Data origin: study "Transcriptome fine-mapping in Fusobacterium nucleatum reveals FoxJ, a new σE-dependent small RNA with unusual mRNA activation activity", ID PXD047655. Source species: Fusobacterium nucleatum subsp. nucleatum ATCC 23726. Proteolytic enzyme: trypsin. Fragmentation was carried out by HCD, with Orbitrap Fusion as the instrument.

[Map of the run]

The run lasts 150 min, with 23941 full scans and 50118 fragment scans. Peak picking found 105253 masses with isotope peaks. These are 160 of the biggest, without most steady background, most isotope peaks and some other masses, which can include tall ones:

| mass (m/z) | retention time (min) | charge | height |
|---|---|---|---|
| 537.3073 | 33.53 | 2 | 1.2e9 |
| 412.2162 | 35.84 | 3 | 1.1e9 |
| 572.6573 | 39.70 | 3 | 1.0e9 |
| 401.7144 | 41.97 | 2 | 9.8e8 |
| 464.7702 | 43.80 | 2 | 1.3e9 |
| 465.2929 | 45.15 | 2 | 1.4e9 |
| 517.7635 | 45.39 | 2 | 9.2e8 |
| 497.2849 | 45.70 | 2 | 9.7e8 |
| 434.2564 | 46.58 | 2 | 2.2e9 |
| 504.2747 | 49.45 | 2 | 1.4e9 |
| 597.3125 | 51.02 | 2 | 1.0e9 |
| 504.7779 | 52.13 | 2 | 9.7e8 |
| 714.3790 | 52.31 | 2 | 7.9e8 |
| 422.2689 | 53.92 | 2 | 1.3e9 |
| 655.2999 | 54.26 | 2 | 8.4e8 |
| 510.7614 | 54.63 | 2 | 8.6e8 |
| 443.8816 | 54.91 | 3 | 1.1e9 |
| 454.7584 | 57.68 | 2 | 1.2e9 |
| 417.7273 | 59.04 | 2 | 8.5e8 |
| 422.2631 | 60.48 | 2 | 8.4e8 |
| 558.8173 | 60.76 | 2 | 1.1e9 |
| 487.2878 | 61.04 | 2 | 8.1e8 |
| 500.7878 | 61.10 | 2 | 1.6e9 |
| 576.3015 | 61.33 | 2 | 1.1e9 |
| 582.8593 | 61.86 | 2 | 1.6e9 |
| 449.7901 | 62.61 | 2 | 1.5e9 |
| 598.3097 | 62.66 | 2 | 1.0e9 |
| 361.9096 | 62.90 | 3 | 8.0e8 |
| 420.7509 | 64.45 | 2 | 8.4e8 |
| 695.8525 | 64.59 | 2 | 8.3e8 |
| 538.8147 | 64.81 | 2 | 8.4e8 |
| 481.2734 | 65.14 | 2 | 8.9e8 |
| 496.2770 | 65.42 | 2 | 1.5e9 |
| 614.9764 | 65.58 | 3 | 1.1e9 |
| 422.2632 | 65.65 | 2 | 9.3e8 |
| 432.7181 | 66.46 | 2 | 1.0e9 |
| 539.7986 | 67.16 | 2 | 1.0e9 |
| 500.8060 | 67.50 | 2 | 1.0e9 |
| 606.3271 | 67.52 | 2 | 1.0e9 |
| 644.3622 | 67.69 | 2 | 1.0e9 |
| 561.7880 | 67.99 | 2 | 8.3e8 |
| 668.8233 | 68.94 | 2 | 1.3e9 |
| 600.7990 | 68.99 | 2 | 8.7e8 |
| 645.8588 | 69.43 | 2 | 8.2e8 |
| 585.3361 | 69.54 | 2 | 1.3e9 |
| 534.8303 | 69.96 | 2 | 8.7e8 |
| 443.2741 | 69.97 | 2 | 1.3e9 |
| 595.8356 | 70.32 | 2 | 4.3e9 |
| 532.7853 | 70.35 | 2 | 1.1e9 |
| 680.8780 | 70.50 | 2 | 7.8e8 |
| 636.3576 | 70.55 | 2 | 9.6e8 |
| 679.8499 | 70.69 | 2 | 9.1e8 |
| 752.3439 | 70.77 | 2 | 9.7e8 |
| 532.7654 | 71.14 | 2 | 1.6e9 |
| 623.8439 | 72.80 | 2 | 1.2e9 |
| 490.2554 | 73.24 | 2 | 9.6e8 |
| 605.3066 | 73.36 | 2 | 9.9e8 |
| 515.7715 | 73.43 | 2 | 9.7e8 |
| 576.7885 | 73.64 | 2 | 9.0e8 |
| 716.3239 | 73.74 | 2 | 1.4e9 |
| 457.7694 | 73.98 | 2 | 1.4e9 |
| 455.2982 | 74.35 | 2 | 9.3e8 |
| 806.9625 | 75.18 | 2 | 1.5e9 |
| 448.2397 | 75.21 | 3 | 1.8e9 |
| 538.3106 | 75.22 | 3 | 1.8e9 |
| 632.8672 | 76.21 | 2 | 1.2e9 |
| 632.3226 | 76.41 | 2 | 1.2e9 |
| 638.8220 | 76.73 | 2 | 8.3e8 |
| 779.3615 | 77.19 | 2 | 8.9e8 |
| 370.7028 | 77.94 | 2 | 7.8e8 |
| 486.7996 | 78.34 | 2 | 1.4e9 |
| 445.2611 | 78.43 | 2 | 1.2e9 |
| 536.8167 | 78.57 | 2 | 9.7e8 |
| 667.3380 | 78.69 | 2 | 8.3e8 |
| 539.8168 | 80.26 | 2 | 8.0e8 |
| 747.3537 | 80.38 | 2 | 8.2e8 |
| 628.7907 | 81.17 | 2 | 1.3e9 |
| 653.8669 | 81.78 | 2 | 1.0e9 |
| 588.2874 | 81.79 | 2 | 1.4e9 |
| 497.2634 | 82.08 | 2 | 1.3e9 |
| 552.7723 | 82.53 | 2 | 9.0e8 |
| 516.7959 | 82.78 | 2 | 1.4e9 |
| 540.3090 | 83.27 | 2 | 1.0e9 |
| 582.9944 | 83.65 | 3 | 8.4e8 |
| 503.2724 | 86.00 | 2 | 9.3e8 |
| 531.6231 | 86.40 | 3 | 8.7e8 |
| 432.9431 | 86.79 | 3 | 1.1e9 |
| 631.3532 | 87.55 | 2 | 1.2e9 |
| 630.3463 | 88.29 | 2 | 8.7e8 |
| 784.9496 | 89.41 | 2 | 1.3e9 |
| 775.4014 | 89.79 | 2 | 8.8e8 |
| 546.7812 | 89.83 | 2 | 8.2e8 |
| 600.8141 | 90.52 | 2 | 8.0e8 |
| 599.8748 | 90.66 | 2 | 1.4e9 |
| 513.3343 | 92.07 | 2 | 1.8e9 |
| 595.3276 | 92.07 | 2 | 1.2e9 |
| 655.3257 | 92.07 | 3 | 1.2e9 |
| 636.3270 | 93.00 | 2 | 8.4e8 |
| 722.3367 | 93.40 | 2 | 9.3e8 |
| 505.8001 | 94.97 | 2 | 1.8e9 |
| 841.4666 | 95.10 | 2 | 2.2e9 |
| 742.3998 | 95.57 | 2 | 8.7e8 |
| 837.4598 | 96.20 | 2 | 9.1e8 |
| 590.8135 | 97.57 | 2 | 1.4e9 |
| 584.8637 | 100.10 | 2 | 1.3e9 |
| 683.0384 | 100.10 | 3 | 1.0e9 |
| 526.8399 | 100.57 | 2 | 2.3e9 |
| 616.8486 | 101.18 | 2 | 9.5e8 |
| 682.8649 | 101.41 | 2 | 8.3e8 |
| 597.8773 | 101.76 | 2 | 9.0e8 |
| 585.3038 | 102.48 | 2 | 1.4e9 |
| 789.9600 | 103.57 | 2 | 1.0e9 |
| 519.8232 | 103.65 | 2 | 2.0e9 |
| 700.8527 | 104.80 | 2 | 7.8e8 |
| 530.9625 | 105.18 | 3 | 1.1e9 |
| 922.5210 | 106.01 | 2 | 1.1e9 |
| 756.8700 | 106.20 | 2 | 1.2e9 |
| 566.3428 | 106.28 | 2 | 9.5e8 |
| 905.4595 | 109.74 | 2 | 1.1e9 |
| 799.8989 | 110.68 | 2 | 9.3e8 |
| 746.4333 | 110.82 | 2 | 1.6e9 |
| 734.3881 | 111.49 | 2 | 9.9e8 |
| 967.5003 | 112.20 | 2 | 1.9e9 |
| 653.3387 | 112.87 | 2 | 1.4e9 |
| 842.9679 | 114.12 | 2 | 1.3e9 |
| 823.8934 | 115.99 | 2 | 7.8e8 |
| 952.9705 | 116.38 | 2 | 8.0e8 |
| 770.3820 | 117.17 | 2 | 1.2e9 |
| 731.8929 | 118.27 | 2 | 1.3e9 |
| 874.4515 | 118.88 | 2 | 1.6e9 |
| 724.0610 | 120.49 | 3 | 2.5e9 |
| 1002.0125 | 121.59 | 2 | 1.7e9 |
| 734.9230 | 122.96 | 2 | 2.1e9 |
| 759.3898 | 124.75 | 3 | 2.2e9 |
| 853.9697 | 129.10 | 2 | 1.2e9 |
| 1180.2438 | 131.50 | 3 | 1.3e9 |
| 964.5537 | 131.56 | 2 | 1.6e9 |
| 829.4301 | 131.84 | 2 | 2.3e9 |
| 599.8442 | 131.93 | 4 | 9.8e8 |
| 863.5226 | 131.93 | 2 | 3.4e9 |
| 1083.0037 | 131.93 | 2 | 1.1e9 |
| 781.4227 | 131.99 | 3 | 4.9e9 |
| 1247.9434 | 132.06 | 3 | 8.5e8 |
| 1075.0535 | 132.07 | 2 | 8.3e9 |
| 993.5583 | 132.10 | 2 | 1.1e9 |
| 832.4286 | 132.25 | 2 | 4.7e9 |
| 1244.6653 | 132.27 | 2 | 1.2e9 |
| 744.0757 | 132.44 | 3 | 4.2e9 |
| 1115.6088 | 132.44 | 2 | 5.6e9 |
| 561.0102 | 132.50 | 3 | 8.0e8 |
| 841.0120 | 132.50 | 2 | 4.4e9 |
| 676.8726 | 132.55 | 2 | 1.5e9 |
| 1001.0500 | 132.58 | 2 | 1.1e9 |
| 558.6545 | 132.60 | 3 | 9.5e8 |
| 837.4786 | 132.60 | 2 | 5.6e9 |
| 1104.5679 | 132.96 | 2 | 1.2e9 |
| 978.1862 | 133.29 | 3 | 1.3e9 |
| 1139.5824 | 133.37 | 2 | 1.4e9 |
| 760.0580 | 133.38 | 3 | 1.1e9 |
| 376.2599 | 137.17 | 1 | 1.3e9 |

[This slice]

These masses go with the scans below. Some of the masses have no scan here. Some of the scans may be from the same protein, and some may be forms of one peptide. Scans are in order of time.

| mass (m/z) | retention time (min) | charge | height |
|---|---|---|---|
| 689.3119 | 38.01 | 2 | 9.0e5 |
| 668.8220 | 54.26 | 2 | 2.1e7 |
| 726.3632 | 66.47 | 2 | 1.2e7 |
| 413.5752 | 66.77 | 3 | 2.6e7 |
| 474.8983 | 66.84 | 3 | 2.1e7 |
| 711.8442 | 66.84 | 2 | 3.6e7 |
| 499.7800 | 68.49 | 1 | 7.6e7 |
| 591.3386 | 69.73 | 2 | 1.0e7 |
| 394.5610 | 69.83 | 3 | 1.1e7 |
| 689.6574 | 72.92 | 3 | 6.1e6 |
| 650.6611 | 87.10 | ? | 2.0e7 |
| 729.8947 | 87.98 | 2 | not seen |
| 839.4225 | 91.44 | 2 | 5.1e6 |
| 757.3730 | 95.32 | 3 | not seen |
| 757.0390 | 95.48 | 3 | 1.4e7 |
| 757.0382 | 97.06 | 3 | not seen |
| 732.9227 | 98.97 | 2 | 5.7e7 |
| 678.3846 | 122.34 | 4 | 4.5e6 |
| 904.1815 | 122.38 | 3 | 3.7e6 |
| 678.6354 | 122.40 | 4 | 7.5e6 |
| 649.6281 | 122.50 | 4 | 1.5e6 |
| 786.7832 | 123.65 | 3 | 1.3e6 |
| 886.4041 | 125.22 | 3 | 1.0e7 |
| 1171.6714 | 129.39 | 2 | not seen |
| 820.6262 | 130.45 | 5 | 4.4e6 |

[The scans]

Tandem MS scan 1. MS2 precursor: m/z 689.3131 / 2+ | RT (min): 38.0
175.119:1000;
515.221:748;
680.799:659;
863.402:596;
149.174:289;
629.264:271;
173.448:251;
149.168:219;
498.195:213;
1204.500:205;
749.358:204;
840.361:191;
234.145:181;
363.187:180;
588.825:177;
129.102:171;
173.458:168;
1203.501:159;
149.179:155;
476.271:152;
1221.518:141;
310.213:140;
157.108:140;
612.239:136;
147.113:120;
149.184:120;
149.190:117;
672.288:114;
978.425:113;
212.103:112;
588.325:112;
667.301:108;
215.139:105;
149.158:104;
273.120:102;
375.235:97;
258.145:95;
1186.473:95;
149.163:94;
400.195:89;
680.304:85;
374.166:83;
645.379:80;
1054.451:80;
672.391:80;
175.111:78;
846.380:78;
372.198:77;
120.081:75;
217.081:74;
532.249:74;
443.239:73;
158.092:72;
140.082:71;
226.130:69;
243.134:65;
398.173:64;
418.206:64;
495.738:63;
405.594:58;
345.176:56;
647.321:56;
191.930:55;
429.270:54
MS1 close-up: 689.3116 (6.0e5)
Peaks accounted for: y1 +R = 175.119, y6 = 749.358, y7 +N = 863.402, y8 +D = 978.425, y10 +NE = 1221.518, b3 +RNE = 400.195, b4 +D = 515.221, b5 +N = 629.264, b7 +PN = 840.361, b10 +FTD = 1203.501, y1-H2O = 157.108, y1-NH3 = 158.092, y2-NH3 = 273.120, y3-NH3 = 374.166, y7-NH3 = 846.380, b4-NH3 = 498.195, b5-NH3 = 612.239, b10-NH3 = 1186.473, a3 = 372.198, precursor-H2O^2+ = 680.304, precursor-NH3^2+ = 680.799, int(NP) = 212.103, int(TD) = 217.081, Imm-F = 120.081, b10 13C = 1204.500
Top candidate: RNEDNPNFTDR, probability 0.99
Protein: Lysine--tRNA ligase (lysS, Q8RG52)

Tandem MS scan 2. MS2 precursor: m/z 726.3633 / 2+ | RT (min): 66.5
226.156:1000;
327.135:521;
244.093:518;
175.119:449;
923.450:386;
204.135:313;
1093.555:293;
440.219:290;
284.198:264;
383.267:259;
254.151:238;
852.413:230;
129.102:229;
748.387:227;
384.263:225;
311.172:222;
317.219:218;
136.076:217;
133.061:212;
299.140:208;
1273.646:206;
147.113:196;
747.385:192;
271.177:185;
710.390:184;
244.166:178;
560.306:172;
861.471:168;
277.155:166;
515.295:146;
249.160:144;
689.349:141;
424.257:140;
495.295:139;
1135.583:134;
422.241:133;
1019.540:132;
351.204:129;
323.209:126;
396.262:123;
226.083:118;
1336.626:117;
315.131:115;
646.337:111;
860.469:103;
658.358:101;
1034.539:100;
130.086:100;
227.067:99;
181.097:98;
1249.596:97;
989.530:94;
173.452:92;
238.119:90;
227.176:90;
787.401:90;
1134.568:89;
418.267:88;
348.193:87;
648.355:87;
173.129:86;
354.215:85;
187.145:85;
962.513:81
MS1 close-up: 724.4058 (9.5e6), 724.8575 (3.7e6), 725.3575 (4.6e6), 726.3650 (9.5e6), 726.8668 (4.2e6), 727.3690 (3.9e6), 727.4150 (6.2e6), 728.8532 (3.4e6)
Peaks accounted for: none
Top candidate: no confident match
Part of the spectrum fits: DQATSDLATEASLK, charge 2, m/z 725.36; its peaks: y1 = 147.113, b2 = 244.093, b3 = 315.131, y4 = 418.267, y6 = 648.355, y10 = 1034.539, y11 = 1135.583

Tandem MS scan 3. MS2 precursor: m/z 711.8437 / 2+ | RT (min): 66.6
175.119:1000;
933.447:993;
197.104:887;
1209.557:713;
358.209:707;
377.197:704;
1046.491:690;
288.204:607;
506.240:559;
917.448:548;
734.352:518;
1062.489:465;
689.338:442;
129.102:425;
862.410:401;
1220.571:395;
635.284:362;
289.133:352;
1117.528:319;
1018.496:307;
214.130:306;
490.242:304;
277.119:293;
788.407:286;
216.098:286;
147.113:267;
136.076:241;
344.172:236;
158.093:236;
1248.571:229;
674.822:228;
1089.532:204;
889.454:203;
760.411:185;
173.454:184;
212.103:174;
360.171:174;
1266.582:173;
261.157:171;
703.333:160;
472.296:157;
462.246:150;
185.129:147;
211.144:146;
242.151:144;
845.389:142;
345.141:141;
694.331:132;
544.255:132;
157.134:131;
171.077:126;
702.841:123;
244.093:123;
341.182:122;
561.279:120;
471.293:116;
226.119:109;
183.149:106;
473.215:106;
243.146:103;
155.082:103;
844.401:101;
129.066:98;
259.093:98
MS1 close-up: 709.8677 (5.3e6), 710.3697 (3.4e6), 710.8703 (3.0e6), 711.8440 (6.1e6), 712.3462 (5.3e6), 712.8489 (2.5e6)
Peaks accounted for: y1 +R = 175.119, y3 +AM = 377.197, y4 +E = 506.240, y5 +E = 635.284, y6 +V = 734.352, y7 +Q = 862.410, y8 +A = 933.447, y9 +E = 1062.489, y10 +F = 1209.557, b2 +GR = 214.130, b4 +FE = 490.242, b5 +A = 561.279, b6 +Q = 689.338, b7 +V = 788.407, b8 +E = 917.448, b9 +E = 1046.491, b10 +A = 1117.528, b11 +M = 1248.571, y1-NH3 = 158.093, y2-NH3 = 289.133, y3-NH3 = 360.171, y7-H2O = 844.401, y7-NH3 = 845.389, y11-NH3^2+ = 674.822, b2-NH3 = 197.104, b3-NH3 = 344.172, b4-NH3 = 473.215, b5-NH3 = 544.255, a4 = 462.246, a7 = 760.411, a8 = 889.454, a9 = 1018.496, a10 = 1089.532, a11 = 1220.571, precursor-H2O^2+ = 702.841, precursor-NH3^2+ = 703.333, int(EE) = 259.093, int(FE) = 277.119
Top candidate: GRFEAQVEEAMR, probability 0.99
Protein: Lysine--tRNA ligase (lysS, Q8RG52)

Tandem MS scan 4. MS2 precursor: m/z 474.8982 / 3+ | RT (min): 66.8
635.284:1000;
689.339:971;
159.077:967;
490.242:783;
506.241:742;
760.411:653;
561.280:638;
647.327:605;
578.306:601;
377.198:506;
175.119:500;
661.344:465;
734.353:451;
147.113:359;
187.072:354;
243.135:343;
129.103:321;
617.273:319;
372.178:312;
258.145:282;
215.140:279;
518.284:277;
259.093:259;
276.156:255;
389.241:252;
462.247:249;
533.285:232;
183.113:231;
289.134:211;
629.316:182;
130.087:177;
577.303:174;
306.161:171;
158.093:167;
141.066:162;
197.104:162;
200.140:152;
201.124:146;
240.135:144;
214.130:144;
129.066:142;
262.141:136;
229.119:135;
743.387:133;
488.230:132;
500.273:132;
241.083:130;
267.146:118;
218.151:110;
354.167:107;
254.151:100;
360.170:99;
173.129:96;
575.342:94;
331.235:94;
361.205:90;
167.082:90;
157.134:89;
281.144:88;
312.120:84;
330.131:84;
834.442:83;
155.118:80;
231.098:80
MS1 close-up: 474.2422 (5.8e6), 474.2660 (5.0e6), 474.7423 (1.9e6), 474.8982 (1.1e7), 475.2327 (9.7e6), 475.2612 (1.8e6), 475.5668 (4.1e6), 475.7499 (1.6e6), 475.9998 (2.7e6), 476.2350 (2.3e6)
Same neutral mass as scan 3, in a different charge state and at about the same time. Shared peaks include scan 3's b4, b5, b6, y1, y3, y4, y5 and y6.
Peaks accounted for: y1 +R = 175.119, y2 +M = 306.161, y3 +A = 377.198, y4 +E = 506.241, y5 +E = 635.284, y6 +V = 734.353, b2 +GR = 214.130, b4 +FE = 490.242, b5 +A = 561.280, b5^2+ = 281.144, b6 +Q = 689.339, y1-NH3 = 158.093, y2-NH3 = 289.134, y3-NH3 = 360.170, y4-H2O = 488.230, y5-H2O = 617.273, b2-NH3 = 197.104, a4 = 462.247, a5 = 533.285, a6 = 661.344, int(VE-CO) = 201.124, int(VE) = 229.119, int(EE-CO) = 231.098, int(EE-H2O) = 241.083, int(EE) = 259.093, int(EEA-H2O) = 312.120, int(EEA) = 330.131
Top candidate: GRFEAQVEEAMR, probability 0.99
Protein: Lysine--tRNA ligase (lysS, Q8RG52)

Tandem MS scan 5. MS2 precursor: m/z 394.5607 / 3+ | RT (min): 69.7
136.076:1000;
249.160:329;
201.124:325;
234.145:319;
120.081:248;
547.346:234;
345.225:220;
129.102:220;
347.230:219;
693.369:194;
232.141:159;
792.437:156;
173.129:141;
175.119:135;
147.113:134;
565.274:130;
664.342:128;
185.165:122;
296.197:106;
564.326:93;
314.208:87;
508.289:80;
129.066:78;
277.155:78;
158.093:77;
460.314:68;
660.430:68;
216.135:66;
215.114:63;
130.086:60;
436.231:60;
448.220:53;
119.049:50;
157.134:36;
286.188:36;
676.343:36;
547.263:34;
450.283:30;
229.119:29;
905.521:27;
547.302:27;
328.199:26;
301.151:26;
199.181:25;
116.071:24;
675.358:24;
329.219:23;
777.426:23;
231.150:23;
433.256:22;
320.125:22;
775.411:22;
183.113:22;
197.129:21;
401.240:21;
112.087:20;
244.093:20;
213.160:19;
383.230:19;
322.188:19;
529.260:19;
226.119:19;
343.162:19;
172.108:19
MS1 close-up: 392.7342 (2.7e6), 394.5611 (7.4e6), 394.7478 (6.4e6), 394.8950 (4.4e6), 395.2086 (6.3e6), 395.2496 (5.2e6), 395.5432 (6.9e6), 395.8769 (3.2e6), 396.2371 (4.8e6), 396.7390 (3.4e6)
Peaks accounted for: y1 +K = 147.113, y3 +FR = 450.283, y4 +N = 564.326, y5 +E = 693.369, y6 +V = 792.437, y7 +L = 905.521, b2 +IY = 277.155, y1-H2O = 129.102, y1-NH3 = 130.086, y2-NH3 = 286.188, y3-NH3 = 433.256, y4-NH3 = 547.302, y5-H2O = 675.358, y5-NH3 = 676.343, y6-NH3 = 775.411, a2 = 249.160, int(LV-CO) = 185.165, int(VE-CO) = 201.124, int(LV) = 213.160, int(VE) = 229.119, int(EN) = 244.093, int(VEN) = 343.162, int(ENFR) = 547.263, Imm-R-NH3 = 112.087, Imm-F = 120.081, Imm-Y = 136.076
Top candidate: IYLVENFRK, probability 0.99
Protein: Uncharacterized protein (HMPREF0397_0962, D5RCM7)

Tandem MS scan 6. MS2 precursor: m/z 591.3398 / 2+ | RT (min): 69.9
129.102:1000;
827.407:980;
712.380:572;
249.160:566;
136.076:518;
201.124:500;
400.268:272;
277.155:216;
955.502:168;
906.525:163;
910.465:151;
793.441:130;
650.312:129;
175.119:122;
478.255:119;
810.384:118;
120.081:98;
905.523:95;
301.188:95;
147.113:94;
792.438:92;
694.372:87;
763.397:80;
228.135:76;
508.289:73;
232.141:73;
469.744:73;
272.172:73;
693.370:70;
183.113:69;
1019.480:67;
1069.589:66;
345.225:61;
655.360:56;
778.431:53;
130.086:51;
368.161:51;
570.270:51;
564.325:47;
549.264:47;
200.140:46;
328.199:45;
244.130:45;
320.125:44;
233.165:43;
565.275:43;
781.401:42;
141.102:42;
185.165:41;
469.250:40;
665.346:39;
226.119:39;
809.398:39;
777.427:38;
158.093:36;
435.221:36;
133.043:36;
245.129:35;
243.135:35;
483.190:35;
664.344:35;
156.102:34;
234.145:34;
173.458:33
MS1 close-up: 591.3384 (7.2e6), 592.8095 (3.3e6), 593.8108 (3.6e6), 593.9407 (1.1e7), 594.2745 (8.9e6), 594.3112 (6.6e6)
Same neutral mass as scan 5, at another charge and at about the same time. Shared peaks include scan 5's b2, y1, y4, y5, y6 and y7.
Peaks accounted for: y1 +K = 147.113, y4 +NFR = 564.325, y5 +E = 693.370, y6 +V = 792.438, y7 +L = 905.523, b2 +IY = 277.155, y1-H2O = 129.102, y1-NH3 = 130.086, a2 = 249.160, Imm-F = 120.081, Imm-Y = 136.076
Top candidate: IYLVENFRK, probability 0.99
Protein: Uncharacterized protein (HMPREF0397_0962, D5RCM7)

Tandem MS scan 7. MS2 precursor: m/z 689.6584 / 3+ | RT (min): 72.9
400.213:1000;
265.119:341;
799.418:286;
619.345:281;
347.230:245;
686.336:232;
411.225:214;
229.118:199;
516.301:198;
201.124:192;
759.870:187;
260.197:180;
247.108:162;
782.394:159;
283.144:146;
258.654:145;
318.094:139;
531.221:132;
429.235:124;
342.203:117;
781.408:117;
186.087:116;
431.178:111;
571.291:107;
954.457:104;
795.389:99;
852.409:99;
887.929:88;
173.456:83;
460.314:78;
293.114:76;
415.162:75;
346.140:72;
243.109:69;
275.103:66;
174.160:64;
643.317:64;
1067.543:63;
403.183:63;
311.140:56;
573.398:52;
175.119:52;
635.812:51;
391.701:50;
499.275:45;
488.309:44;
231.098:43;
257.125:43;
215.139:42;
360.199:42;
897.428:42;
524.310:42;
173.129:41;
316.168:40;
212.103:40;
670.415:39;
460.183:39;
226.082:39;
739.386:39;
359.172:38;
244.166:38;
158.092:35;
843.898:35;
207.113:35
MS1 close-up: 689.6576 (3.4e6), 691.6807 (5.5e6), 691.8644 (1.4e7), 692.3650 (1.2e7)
Peaks accounted for: y1 +R = 175.119, y4 +QRG = 516.301, y4^2+ = 258.654, y5^2+ +D = 316.168, y7 +PA = 799.418, y7^2+ = 400.213, y10^2+ +LND = 571.291, y11^2+ +E = 635.812, y12^2+ +T = 686.336, y13^2+ +F = 759.870, y14^2+ +A = 795.389, y15^2+ +N = 852.409, y16^2+ +A = 887.929, b2 +EY = 293.114, y1-NH3 = 158.092, y4-NH3 = 499.275, y7-H2O = 781.408, y7-NH3 = 782.394, y7-NH3^2+ = 391.701, y15-NH3^2+ = 843.898, b2-H2O = 275.103, b3-H2O = 346.140, b4-H2O = 460.183, b5-H2O = 531.221, a2 = 265.119, int(AN) = 186.087, int(TE) = 231.098, int(ANA) = 257.125
Top candidate: EYANAFTELNDPADQRGR, probability 0.99
Protein: Lysine--tRNA ligase (lysS, Q8RG52)

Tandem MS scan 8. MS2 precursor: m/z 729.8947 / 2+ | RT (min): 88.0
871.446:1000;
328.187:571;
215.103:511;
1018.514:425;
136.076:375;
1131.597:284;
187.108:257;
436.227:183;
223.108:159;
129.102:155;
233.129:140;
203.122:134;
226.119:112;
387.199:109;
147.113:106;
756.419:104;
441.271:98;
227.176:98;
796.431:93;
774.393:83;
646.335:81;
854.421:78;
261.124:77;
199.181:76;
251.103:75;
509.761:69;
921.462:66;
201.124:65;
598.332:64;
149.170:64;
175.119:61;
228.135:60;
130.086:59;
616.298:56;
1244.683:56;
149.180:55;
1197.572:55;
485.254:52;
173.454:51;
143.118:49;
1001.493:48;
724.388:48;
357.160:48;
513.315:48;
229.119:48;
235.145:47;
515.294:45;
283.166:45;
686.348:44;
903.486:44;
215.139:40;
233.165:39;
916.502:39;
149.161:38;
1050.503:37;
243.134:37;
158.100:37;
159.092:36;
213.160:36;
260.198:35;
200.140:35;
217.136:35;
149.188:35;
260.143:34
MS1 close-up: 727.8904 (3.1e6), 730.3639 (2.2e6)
Peaks accounted for: y3 +PRD = 387.199, y4 +K = 515.294, y5 +M = 646.335, y6 +Q = 774.393, y7 +P = 871.446, y7^2+ = 436.227, y8 +F = 1018.514, y8^2+ = 509.761, y9 +L = 1131.597, y10 +I = 1244.683, b2 +DV = 215.103, b3 +I = 328.187, b4 +L = 441.271, y7-NH3 = 854.421, y8-NH3 = 1001.493, b7-NH3 = 796.431, a2 = 187.108, int(IL-CO) = 199.181, int(VI) = 213.160, int(PQ) = 226.119, int(IL) = 227.176, int(MK) = 260.143, int(PQM) = 357.160, int(PQMK) = 485.254
Top candidate: DVILFPQMKPRD, probability 0.99
Protein: Lysine--tRNA ligase (lysS, Q8RG52)

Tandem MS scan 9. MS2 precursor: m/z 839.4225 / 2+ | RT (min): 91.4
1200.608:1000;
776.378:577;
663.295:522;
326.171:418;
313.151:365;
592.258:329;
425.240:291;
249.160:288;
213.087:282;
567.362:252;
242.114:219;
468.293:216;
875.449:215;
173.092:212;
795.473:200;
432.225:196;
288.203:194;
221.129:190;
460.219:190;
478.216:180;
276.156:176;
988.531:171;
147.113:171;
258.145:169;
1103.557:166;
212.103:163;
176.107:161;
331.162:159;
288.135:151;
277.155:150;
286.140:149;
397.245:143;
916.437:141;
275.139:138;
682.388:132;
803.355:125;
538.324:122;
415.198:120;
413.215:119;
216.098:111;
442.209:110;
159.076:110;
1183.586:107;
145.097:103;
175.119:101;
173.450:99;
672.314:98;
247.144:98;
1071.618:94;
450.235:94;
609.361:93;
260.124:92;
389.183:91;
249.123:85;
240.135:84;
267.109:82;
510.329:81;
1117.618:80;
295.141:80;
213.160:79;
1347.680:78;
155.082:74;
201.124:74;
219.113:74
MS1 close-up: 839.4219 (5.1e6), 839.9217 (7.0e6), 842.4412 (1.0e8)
Peaks accounted for: y1 +K = 147.113, y2 +E = 276.156, y4 +SD = 478.216, y5 +N = 592.258, y6 +A = 663.295, y7 +L = 776.378, y8 +V = 875.449, y9 +L = 988.531, y10 +D = 1103.557, y12 +FP = 1347.680, b2 +AT = 173.092, b4 +GT = 331.162, y2-H2O = 258.145, b2-H2O = 155.082, b3-H2O = 212.103, b4-H2O = 313.151, b5-H2O = 460.219, a2 = 145.097, int(TG) = 159.076, int(PD) = 213.087, int(LV) = 213.160, int(TF-CO) = 221.129, int(TGT-H2O) = 242.114, int(TF) = 249.123, int(TGT) = 260.124, int(PDL) = 326.171, int(PDLV) = 425.240, int(PDLVL) = 538.324, int(PDLVLA) = 609.361
Top candidate: ATGTFPDLVLANSDEK, probability 0.99
Protein: Uncharacterized protein (HMPREF0397_0962, D5RCM7)

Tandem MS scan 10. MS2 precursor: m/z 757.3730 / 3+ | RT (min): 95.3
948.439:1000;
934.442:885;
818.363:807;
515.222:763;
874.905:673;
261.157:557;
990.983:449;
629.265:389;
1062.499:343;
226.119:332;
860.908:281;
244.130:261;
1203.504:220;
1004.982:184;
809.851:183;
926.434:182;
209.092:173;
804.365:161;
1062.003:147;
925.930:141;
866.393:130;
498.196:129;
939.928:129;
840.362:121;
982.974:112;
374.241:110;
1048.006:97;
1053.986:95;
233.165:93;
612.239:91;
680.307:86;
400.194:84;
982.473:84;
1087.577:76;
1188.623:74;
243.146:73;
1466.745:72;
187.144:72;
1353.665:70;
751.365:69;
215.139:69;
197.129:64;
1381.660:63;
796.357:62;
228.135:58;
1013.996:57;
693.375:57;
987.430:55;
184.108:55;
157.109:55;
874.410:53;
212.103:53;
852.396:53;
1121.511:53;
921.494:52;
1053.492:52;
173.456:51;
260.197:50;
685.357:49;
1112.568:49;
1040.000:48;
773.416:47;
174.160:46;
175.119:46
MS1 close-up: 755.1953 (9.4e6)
Peaks accounted for: y2 +NK = 261.157, y3 +I = 374.241, b3 +RNE = 400.194, b4 +D = 515.222, b5 +N = 629.265, b7 +PN = 840.362, b8 +F = 987.430, b10 +TD = 1203.504, b11^2+ +R = 680.307, b13^2+ +FE = 818.363, b14^2+ +L = 874.905, b15^2+ +F = 948.439, b16^2+ +I = 1004.982, b17^2+ +N = 1062.003, y2-H2O = 243.146, y2-NH3 = 244.130, y16-H2O^2+ = 990.983, y17-H2O^2+ = 1048.006, b4-NH3 = 498.196, b5-NH3 = 612.239, b13-NH3^2+ = 809.851, b14-NH3^2+ = 866.393, b15-NH3^2+ = 939.928, b17-NH3^2+ = 1053.492, precursor-NH3^3+ = 751.365, int(NP-CO) = 184.108, int(NP) = 212.103, int(IN) = 228.135, b17-NH3^2+ 13C = 1053.986, b17^2+ 13C = 1062.499
Top candidate: RNEDNPNFTDRFELFINK at M+1, probability 0.99
Protein: Lysine--tRNA ligase (lysS, Q8RG52)

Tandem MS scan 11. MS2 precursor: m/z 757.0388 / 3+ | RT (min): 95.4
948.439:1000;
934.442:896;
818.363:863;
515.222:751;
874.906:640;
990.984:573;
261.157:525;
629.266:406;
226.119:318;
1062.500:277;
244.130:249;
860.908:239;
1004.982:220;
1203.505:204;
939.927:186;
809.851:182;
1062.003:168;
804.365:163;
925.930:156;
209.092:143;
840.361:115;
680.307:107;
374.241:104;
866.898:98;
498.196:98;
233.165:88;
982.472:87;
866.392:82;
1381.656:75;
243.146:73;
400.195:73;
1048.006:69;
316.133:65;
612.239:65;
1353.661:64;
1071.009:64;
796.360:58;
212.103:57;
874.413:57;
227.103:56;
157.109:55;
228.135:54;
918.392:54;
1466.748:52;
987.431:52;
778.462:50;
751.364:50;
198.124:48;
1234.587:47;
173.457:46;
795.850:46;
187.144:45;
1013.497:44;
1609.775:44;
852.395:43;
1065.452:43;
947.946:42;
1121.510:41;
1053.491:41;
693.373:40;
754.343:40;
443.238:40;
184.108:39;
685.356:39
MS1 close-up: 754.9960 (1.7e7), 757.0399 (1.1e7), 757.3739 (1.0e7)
Relative to scan 1, the neutral mass is about 891.48 Da heavier. Recurring here: that scan's b3, b4, b5, b7 and b10.
Peaks accounted for: y2 +NK = 261.157, y3 +I = 374.241, b3 +RNE = 400.195, b4 +D = 515.222, b5 +N = 629.266, b7 +PN = 840.361, b8 +F = 987.431, b10 +TD = 1203.505, b11^2+ +R = 680.307, b13^2+ +FE = 818.363, b14^2+ +L = 874.906, b15^2+ +F = 948.439, b16^2+ +I = 1004.982, b17^2+ +N = 1062.003, y2-H2O = 243.146, y2-NH3 = 244.130, y16-H2O^2+ = 990.984, y17-H2O^2+ = 1048.006, b4-NH3 = 498.196, b5-NH3 = 612.239, b13-NH3^2+ = 809.851, b14-NH3^2+ = 866.392, b15-NH3^2+ = 939.927, b17-NH3^2+ = 1053.491, precursor-NH3^3+ = 751.364, int(NP-CO) = 184.108, int(NP) = 212.103, int(IN) = 228.135, b14-NH3^2+ 13C = 866.898, b17^2+ 13C = 1062.500
Top candidate: RNEDNPNFTDRFELFINK, probability 0.99
Protein: Lysine--tRNA ligase (lysS, Q8RG52)

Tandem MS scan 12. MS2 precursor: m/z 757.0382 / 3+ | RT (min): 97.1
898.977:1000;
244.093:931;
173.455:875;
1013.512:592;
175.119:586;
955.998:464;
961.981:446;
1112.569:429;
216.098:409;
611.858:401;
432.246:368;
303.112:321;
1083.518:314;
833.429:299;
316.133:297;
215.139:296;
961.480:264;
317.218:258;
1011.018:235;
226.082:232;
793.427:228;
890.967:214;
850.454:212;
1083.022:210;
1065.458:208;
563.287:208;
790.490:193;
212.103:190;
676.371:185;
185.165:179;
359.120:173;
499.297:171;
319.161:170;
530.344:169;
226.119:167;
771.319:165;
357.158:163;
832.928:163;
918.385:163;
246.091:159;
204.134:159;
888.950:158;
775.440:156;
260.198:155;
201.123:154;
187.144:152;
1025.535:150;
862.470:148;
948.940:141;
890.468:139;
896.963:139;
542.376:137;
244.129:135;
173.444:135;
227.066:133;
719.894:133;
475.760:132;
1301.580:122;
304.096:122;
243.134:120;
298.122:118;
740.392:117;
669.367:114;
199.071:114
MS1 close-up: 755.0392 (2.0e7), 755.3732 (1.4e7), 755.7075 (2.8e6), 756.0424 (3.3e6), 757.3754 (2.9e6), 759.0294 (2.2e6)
Peaks accounted for: y1 +R = 175.119, y4 +INK = 530.344, y6 +LF = 790.490, y9^2+ +RFE = 611.858, y10^2+ +D = 669.367, y11^2+ +T = 719.894, y12^2+ +F = 793.427, y13^2+ +N = 850.454, y14^2+ +P = 898.977, y15^2+ +N = 955.998, y16^2+ +D = 1013.512, b2 +NE = 244.093, b3 +D = 359.120, y14-NH3^2+ = 890.468, b2-H2O = 226.082, b2-NH3 = 227.066, a2 = 216.098, y14-NH3^2+ 13C = 890.967
Top candidate: NEDNPNFTDRFELFINKR, probability 0.99
Protein: Lysine--tRNA ligase (lysS, Q8RG52)

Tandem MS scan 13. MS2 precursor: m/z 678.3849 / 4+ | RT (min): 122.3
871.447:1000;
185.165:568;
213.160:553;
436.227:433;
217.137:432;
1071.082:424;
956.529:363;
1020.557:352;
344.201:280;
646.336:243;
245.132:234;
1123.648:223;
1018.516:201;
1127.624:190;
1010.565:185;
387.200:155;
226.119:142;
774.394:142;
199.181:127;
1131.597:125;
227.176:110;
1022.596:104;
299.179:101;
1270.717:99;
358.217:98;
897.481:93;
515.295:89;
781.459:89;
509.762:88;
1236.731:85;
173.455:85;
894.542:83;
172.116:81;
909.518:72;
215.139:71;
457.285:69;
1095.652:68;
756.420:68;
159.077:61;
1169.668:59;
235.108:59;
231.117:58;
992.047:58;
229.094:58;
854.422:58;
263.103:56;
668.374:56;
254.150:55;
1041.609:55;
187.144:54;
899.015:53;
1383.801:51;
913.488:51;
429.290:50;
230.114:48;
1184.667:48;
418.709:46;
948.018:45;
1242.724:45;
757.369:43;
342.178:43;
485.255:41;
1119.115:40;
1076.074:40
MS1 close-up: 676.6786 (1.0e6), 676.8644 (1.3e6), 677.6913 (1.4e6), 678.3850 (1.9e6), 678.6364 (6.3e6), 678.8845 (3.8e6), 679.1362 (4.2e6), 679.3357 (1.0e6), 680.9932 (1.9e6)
Compared with scan 8, the neutral mass is about 1251.74 Da heavier. Shared peaks include that scan's y4, y5, y6, y7, y7^2+, y8, y8^2+ and y9.
Peaks accounted for: y3 +PRD = 387.200, y4 +K = 515.295, y5 +M = 646.336, y6 +Q = 774.394, y7 +P = 871.447, y7^2+ = 436.227, y8 +F = 1018.516, y8^2+ = 509.762, y9 +L = 1131.597, y16^2+ = 956.529, y17^2+ +A = 992.047, y18^2+ +G = 1020.557, y19^2+ +T = 1071.082, y20^2+ +L = 1127.624, b2 +LV = 213.160, b3 +M = 344.201, b4 +L = 457.285, y6-NH3 = 757.369, y7-NH3 = 854.422, y16-NH3^2+ = 948.018, y20-NH3^2+ = 1119.115, b8-H2O = 781.459, a2 = 185.165, a4 = 429.290, int(TG) = 159.077, int(LT-CO) = 187.144, int(LL-CO) = 199.181, int(LT) = 215.139, int(ML-CO) = 217.137, int(PQ) = 226.119, int(LL) = 227.176, int(TGA) = 230.114, int(VM) = 231.117, int(ML) = 245.132, int(MLL) = 358.217, int(PQMK) = 485.255, int(PSIRDV) = 668.374
Top candidate: LVMLLTGAPSIRDVILFPQMKPRD, probability 0.99
Protein: Lysine--tRNA ligase (lysS, Q8RG52)

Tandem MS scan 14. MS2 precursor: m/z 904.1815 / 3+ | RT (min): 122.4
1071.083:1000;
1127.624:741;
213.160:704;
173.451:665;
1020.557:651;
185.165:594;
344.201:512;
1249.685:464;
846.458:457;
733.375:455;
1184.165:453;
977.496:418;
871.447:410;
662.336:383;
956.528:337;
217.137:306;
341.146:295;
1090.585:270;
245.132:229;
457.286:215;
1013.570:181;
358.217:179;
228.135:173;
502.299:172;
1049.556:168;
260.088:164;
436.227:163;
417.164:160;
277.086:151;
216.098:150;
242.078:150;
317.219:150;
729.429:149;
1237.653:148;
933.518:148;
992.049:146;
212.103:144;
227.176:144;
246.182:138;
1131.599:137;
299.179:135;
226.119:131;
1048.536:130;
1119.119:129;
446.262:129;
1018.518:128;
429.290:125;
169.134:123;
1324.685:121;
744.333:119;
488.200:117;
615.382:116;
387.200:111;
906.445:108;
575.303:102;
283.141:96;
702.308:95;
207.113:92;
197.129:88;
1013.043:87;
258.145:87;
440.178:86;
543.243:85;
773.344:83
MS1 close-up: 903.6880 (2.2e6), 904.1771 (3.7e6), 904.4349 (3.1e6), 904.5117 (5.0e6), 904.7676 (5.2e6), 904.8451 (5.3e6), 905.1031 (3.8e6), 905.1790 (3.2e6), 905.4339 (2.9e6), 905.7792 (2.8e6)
Same neutral mass as scan 13, in a different charge state and at about the same time. The peaks in common include scan 13's y7^2+, y8, y9, y16^2+, y17^2+, y18^2+, y19^2+ and y20^2+.
Peaks accounted for: y3 +PRD = 387.200, y7 = 871.447, y7^2+ = 436.227, y8 +F = 1018.518, y9 +L = 1131.599, y16^2+ = 956.528, y17^2+ +A = 992.049, y18^2+ +G = 1020.557, y19^2+ +T = 1071.083, y20^2+ +L = 1127.624, y21^2+ +L = 1184.165, y22^2+ +M = 1249.685, b2 +LV = 213.160, b3 +M = 344.201, b4 +L = 457.286, y20-NH3^2+ = 1119.119, a2 = 185.165, a4 = 429.290, int(ML-CO) = 217.137, int(PQ) = 226.119, int(LL) = 227.176, int(ML) = 245.132, int(MLL) = 358.217
Top candidate: LVMLLTGAPSIRDVILFPQMKPRD, probability 0.99
Protein: Lysine--tRNA ligase (lysS, Q8RG52)

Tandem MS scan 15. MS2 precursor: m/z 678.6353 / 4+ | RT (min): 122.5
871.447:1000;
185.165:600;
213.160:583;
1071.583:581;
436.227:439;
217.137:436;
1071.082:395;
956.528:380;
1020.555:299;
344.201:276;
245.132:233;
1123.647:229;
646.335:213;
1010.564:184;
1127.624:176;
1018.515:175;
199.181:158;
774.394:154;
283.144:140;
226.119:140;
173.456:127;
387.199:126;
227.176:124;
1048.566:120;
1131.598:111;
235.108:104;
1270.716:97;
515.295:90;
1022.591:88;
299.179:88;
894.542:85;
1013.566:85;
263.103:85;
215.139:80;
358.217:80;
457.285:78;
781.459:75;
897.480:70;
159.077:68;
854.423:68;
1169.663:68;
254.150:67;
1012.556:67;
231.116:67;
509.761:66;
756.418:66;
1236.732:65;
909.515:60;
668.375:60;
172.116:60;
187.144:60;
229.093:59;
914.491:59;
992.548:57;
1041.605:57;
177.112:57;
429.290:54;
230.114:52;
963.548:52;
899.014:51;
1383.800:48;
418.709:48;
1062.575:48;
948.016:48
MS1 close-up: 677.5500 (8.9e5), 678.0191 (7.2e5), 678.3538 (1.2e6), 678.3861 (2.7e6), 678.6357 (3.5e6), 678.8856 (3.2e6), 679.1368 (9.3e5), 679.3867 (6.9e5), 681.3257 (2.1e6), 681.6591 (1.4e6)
Peaks accounted for: y3 +PRD = 387.199, y4 +K = 515.295, y5 +M = 646.335, y6 +Q = 774.394, y7 +P = 871.447, y7^2+ = 436.227, y8 +F = 1018.515, y8^2+ = 509.761, y9 +L = 1131.598, y16^2+ = 956.528, y18^2+ +GA = 1020.555, y19^2+ +T = 1071.082, y20^2+ +L = 1127.624, b2 +LV = 213.160, b3 +M = 344.201, b4 +L = 457.285, y7-NH3 = 854.423, y16-NH3^2+ = 948.016, y19-NH3^2+ = 1062.575, b8-H2O = 781.459, a2 = 185.165, a4 = 429.290, int(TG) = 159.077, int(LT-CO) = 187.144, int(LL-CO) = 199.181, int(LT) = 215.139, int(ML-CO) = 217.137, int(PQ) = 226.119, int(LL) = 227.176, int(TGA) = 230.114, int(VM) = 231.116, int(ML) = 245.132, int(MLL) = 358.217, int(PSIRDV) = 668.375, y19^2+ 13C = 1071.583
Top candidate: LVMLLTGAPSIRDVILFPQMKPRD at M+1, probability 0.99
Protein: Lysine--tRNA ligase (lysS, Q8RG52)

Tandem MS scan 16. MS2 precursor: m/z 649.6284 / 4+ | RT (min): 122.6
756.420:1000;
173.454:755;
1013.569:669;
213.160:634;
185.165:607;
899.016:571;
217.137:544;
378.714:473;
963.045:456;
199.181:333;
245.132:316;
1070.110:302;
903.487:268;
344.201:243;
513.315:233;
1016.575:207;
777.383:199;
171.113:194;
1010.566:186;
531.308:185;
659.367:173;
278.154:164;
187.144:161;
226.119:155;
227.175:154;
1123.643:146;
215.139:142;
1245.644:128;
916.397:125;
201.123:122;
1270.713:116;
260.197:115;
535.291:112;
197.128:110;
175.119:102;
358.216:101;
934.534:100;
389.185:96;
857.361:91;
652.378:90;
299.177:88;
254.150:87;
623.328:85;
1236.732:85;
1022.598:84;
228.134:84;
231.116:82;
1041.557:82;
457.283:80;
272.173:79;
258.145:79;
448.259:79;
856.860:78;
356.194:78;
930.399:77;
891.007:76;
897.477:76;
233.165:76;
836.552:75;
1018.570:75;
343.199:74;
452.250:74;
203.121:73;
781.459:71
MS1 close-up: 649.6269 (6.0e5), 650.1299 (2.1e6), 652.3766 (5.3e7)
Relative to scan 13, this peptide measures about 115.03 Da lighter. Recurring here: scan 13's b2, b3 and b4. Moved by the same mass, divided by the ion's charge: that scan's y3 to 272.173 (y2 here), y5 to 531.308 (y4 here), y6 to 659.367 (y5 here), y7 to 756.420 (y6 here), y7^2+ to 378.714 (y6^2+ here).
Peaks accounted for: y1 +R = 175.119, y2 +P = 272.173, y4 +MK = 531.308, y5 +Q = 659.367, y6 +P = 756.420, y6^2+ = 378.714, y7 +F = 903.487, y7^2+ = 452.250, y8 +L = 1016.575, y15^2+ = 899.016, y16^2+ +A = 934.534, y17^2+ +G = 963.045, y18^2+ +T = 1013.569, y19^2+ +L = 1070.110, b2 +LV = 213.160, b3 +M = 344.201, b4 +L = 457.283, b8-H2O = 781.459, a2 = 185.165, int(LT-CO) = 187.144, int(LT-H2O) = 197.128, int(LL-CO) = 199.181, int(SI) = 201.123, int(VM-CO) = 203.121, int(LT) = 215.139, int(ML-CO) = 217.137, int(PQ) = 226.119, int(LL) = 227.175, int(VM) = 231.116, int(ML) = 245.132, int(LTGA) = 343.199, int(MLL) = 358.216
Top candidate: LVMLLTGAPSIRDVILFPQMKPR, probability 0.99
Protein: Lysine--tRNA ligase (lysS, Q8RG52)

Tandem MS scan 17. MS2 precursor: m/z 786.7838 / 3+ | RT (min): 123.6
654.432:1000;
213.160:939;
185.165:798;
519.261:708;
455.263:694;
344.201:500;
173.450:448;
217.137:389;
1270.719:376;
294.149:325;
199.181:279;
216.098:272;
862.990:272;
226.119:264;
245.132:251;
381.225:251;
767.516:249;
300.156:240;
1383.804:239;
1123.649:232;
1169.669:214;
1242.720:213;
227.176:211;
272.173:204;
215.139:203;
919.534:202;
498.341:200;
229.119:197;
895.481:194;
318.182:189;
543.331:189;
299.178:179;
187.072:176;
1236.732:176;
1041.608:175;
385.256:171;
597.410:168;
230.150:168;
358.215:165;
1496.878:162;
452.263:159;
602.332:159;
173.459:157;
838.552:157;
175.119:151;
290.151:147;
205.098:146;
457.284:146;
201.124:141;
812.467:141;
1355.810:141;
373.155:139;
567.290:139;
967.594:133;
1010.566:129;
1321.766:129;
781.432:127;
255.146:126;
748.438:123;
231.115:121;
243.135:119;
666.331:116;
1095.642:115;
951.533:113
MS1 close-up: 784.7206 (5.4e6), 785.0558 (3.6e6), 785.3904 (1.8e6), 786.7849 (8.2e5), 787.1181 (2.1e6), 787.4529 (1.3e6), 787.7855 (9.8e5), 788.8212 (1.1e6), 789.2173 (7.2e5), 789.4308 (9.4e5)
Against scan 16, this peptide measures about 237.15 Da lighter. Shared peaks include scan 16's b2, b3 and b4. Moved by the same mass, divided by the ion's charge: that scan's y4 to 294.149 (y2 here), y6 to 519.261 (y4 here), y7 to 666.331 (y5 here), y19^2+ to 951.533 (y17^2+ here).
Peaks accounted for: y2 +M[Oxidation]K = 294.149, y4 +PQ = 519.261, y5 +F = 666.331, y17^2+ = 951.533, b2 +LV = 213.160, b3 +M = 344.201, b4 +L = 457.284, y2-CH4SO = 230.150, y4-CH4SO = 455.263, y5-CH4SO = 602.332, y17-CH4SO^2+ = 919.534, a2 = 185.165, int(GAP) = 226.119, int(MLL) = 358.215, int(PQM[Oxidation]) = 373.155
Top candidate: LVMLLTGAPSIRDVILFPQM[Oxidation]K, probability 0.85
Protein: Lysine--tRNA ligase (lysS, Q8RG52)

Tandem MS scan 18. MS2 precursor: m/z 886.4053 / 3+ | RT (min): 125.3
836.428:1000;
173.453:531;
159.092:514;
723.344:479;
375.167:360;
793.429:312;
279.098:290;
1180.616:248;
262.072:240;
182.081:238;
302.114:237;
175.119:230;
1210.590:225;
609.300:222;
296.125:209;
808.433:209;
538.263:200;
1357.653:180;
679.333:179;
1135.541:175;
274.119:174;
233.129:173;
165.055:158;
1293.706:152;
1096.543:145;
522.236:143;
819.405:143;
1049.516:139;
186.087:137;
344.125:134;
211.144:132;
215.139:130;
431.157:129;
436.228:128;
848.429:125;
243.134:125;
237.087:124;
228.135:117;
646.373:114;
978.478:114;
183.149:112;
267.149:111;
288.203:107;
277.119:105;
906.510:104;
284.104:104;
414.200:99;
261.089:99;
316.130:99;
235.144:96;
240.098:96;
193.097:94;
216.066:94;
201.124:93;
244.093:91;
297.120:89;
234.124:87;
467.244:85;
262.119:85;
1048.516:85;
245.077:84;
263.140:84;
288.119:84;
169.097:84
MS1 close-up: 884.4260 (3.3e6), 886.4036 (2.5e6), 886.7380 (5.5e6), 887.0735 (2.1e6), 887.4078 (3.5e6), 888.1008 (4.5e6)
Peaks accounted for: y1 +Y = 182.081, y2 +N = 296.125, b3 +TGE = 288.119, b5 +IH = 538.263, b6 +A = 609.300, b7 +N = 723.344, b8 +L = 836.428, b9^2+ +P = 467.244, b10 +Y = 1096.543, b11 +N = 1210.590, b12 +F = 1357.653, b12^2+ = 679.333, y2-NH3 = 279.098, b8-NH3 = 819.405, a8 = 808.433, int(PYN) = 375.167, int(QGID) = 414.200, int(DWE) = 431.157, int(IHAN) = 436.228, int(PYNF) = 522.236, Imm-W = 159.092
Top candidate: TGEIHANLPYNFFEQGIDWENY, probability 0.99
Protein: Uncharacterized protein (HMPREF0397_0962, D5RCM7)

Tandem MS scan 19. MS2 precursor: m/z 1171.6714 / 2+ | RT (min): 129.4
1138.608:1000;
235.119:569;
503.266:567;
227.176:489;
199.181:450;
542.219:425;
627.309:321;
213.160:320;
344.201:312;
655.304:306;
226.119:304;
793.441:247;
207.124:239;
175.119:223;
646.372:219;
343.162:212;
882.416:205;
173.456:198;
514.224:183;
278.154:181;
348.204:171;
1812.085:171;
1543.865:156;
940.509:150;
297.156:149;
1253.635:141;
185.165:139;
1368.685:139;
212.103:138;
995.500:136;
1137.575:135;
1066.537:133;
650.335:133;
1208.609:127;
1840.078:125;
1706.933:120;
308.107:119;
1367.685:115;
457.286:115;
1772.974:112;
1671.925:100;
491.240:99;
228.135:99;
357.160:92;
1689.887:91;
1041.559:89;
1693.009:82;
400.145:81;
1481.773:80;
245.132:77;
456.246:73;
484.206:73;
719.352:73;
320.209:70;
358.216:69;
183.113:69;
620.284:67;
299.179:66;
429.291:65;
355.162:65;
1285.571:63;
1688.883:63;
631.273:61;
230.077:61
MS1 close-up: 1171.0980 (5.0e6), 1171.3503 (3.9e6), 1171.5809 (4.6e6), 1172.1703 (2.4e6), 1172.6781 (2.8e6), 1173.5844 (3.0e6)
Compared with scan 17, the neutral mass is about 16.00 Da lighter. The peaks in common include scan 17's b2, b3 and b4. Moved by the same mass: that scan's y2 to 278.154, y4 to 503.266, y5 to 650.335.
Peaks accounted for: y2 +MK = 278.154, y4 +PQ = 503.266, y5 +F = 650.335, y13 = 1543.865, y15 +GA = 1671.925, y16 +T = 1772.974, b2 +LV = 213.160, b3 +M = 344.201, b4 +L = 457.286, b16 = 1693.009, b17 +F = 1840.078, a2 = 185.165, a4 = 429.291, a17 = 1812.085, int(GAP) = 226.119, int(PQM) = 357.160, int(MLL) = 358.216
Top candidate: LVMLLTGAPSIRDVILFPQMK, probability 0.90
Protein: Lysine--tRNA ligase (lysS, Q8RG52)

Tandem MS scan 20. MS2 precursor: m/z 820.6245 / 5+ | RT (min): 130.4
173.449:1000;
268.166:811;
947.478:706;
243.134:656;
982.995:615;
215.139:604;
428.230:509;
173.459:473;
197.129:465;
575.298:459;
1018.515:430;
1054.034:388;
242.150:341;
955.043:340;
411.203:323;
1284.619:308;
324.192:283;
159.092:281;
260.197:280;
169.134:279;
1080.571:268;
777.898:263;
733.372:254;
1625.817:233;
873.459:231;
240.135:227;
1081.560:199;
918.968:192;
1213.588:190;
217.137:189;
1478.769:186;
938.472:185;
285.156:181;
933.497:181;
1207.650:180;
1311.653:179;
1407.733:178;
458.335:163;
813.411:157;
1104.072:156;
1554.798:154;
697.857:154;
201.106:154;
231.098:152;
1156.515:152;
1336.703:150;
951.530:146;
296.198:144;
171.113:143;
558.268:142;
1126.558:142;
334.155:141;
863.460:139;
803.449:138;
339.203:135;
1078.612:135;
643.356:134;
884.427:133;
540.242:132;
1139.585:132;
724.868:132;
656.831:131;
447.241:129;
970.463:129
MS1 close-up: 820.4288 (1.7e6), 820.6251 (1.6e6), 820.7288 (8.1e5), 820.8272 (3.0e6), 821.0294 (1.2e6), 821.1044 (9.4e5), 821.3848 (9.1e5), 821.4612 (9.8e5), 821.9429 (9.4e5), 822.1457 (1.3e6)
Peaks accounted for: none
Top candidate: unassigned

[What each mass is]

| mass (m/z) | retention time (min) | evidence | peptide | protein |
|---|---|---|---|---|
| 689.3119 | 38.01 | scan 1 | RNEDNPNFTDR | lysS |
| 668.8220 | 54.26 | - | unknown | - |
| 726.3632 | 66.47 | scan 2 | unknown | - |
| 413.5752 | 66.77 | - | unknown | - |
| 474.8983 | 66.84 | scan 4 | GRFEAQVEEAMR | lysS |
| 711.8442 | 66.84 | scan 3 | GRFEAQVEEAMR | lysS |
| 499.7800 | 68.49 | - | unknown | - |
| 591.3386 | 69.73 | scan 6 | IYLVENFRK | Uncharacterized protein (D5RCM7) |
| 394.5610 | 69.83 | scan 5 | IYLVENFRK | Uncharacterized protein (D5RCM7) |
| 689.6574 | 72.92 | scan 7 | EYANAFTELNDPADQRGR | lysS |
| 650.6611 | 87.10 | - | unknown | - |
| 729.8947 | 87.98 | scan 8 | DVILFPQMKPRD | lysS |
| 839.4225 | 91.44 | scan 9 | ATGTFPDLVLANSDEK | Uncharacterized protein (D5RCM7) |
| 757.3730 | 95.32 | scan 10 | RNEDNPNFTDRFELFINK at M+1 | lysS |
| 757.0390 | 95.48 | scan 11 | RNEDNPNFTDRFELFINK | lysS |
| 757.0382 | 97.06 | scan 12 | NEDNPNFTDRFELFINKR | lysS |
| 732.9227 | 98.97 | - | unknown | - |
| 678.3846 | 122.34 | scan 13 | LVMLLTGAPSIRDVILFPQMKPRD | lysS |
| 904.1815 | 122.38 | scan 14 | LVMLLTGAPSIRDVILFPQMKPRD | lysS |
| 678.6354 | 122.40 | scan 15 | LVMLLTGAPSIRDVILFPQMKPRD at M+1 | lysS |
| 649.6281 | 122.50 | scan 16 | LVMLLTGAPSIRDVILFPQMKPR | lysS |
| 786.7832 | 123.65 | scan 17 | LVMLLTGAPSIRDVILFPQM[Oxidation]K | lysS |
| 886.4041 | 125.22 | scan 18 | TGEIHANLPYNFFEQGIDWENY | Uncharacterized protein (D5RCM7) |
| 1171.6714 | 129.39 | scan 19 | LVMLLTGAPSIRDVILFPQMK | lysS |
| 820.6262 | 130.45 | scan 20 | unknown | - |

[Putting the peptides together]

- Scans 1, 3, 4, 7, 8, 10, 11, 12, 13, 14, 15, 16, 17 and 19: 9 peptides of Lysine--tRNA ligase (lysS, Q8RG52). These scans cover residues 390-436 and 470-493 of its 493 residues.
- Scans 5, 6, 9 and 18: 3 peptides of Uncharacterized protein (HMPREF0397_0962, D5RCM7). These scans cover residues 72-87, 126-134 and 147-168 of its 168 residues.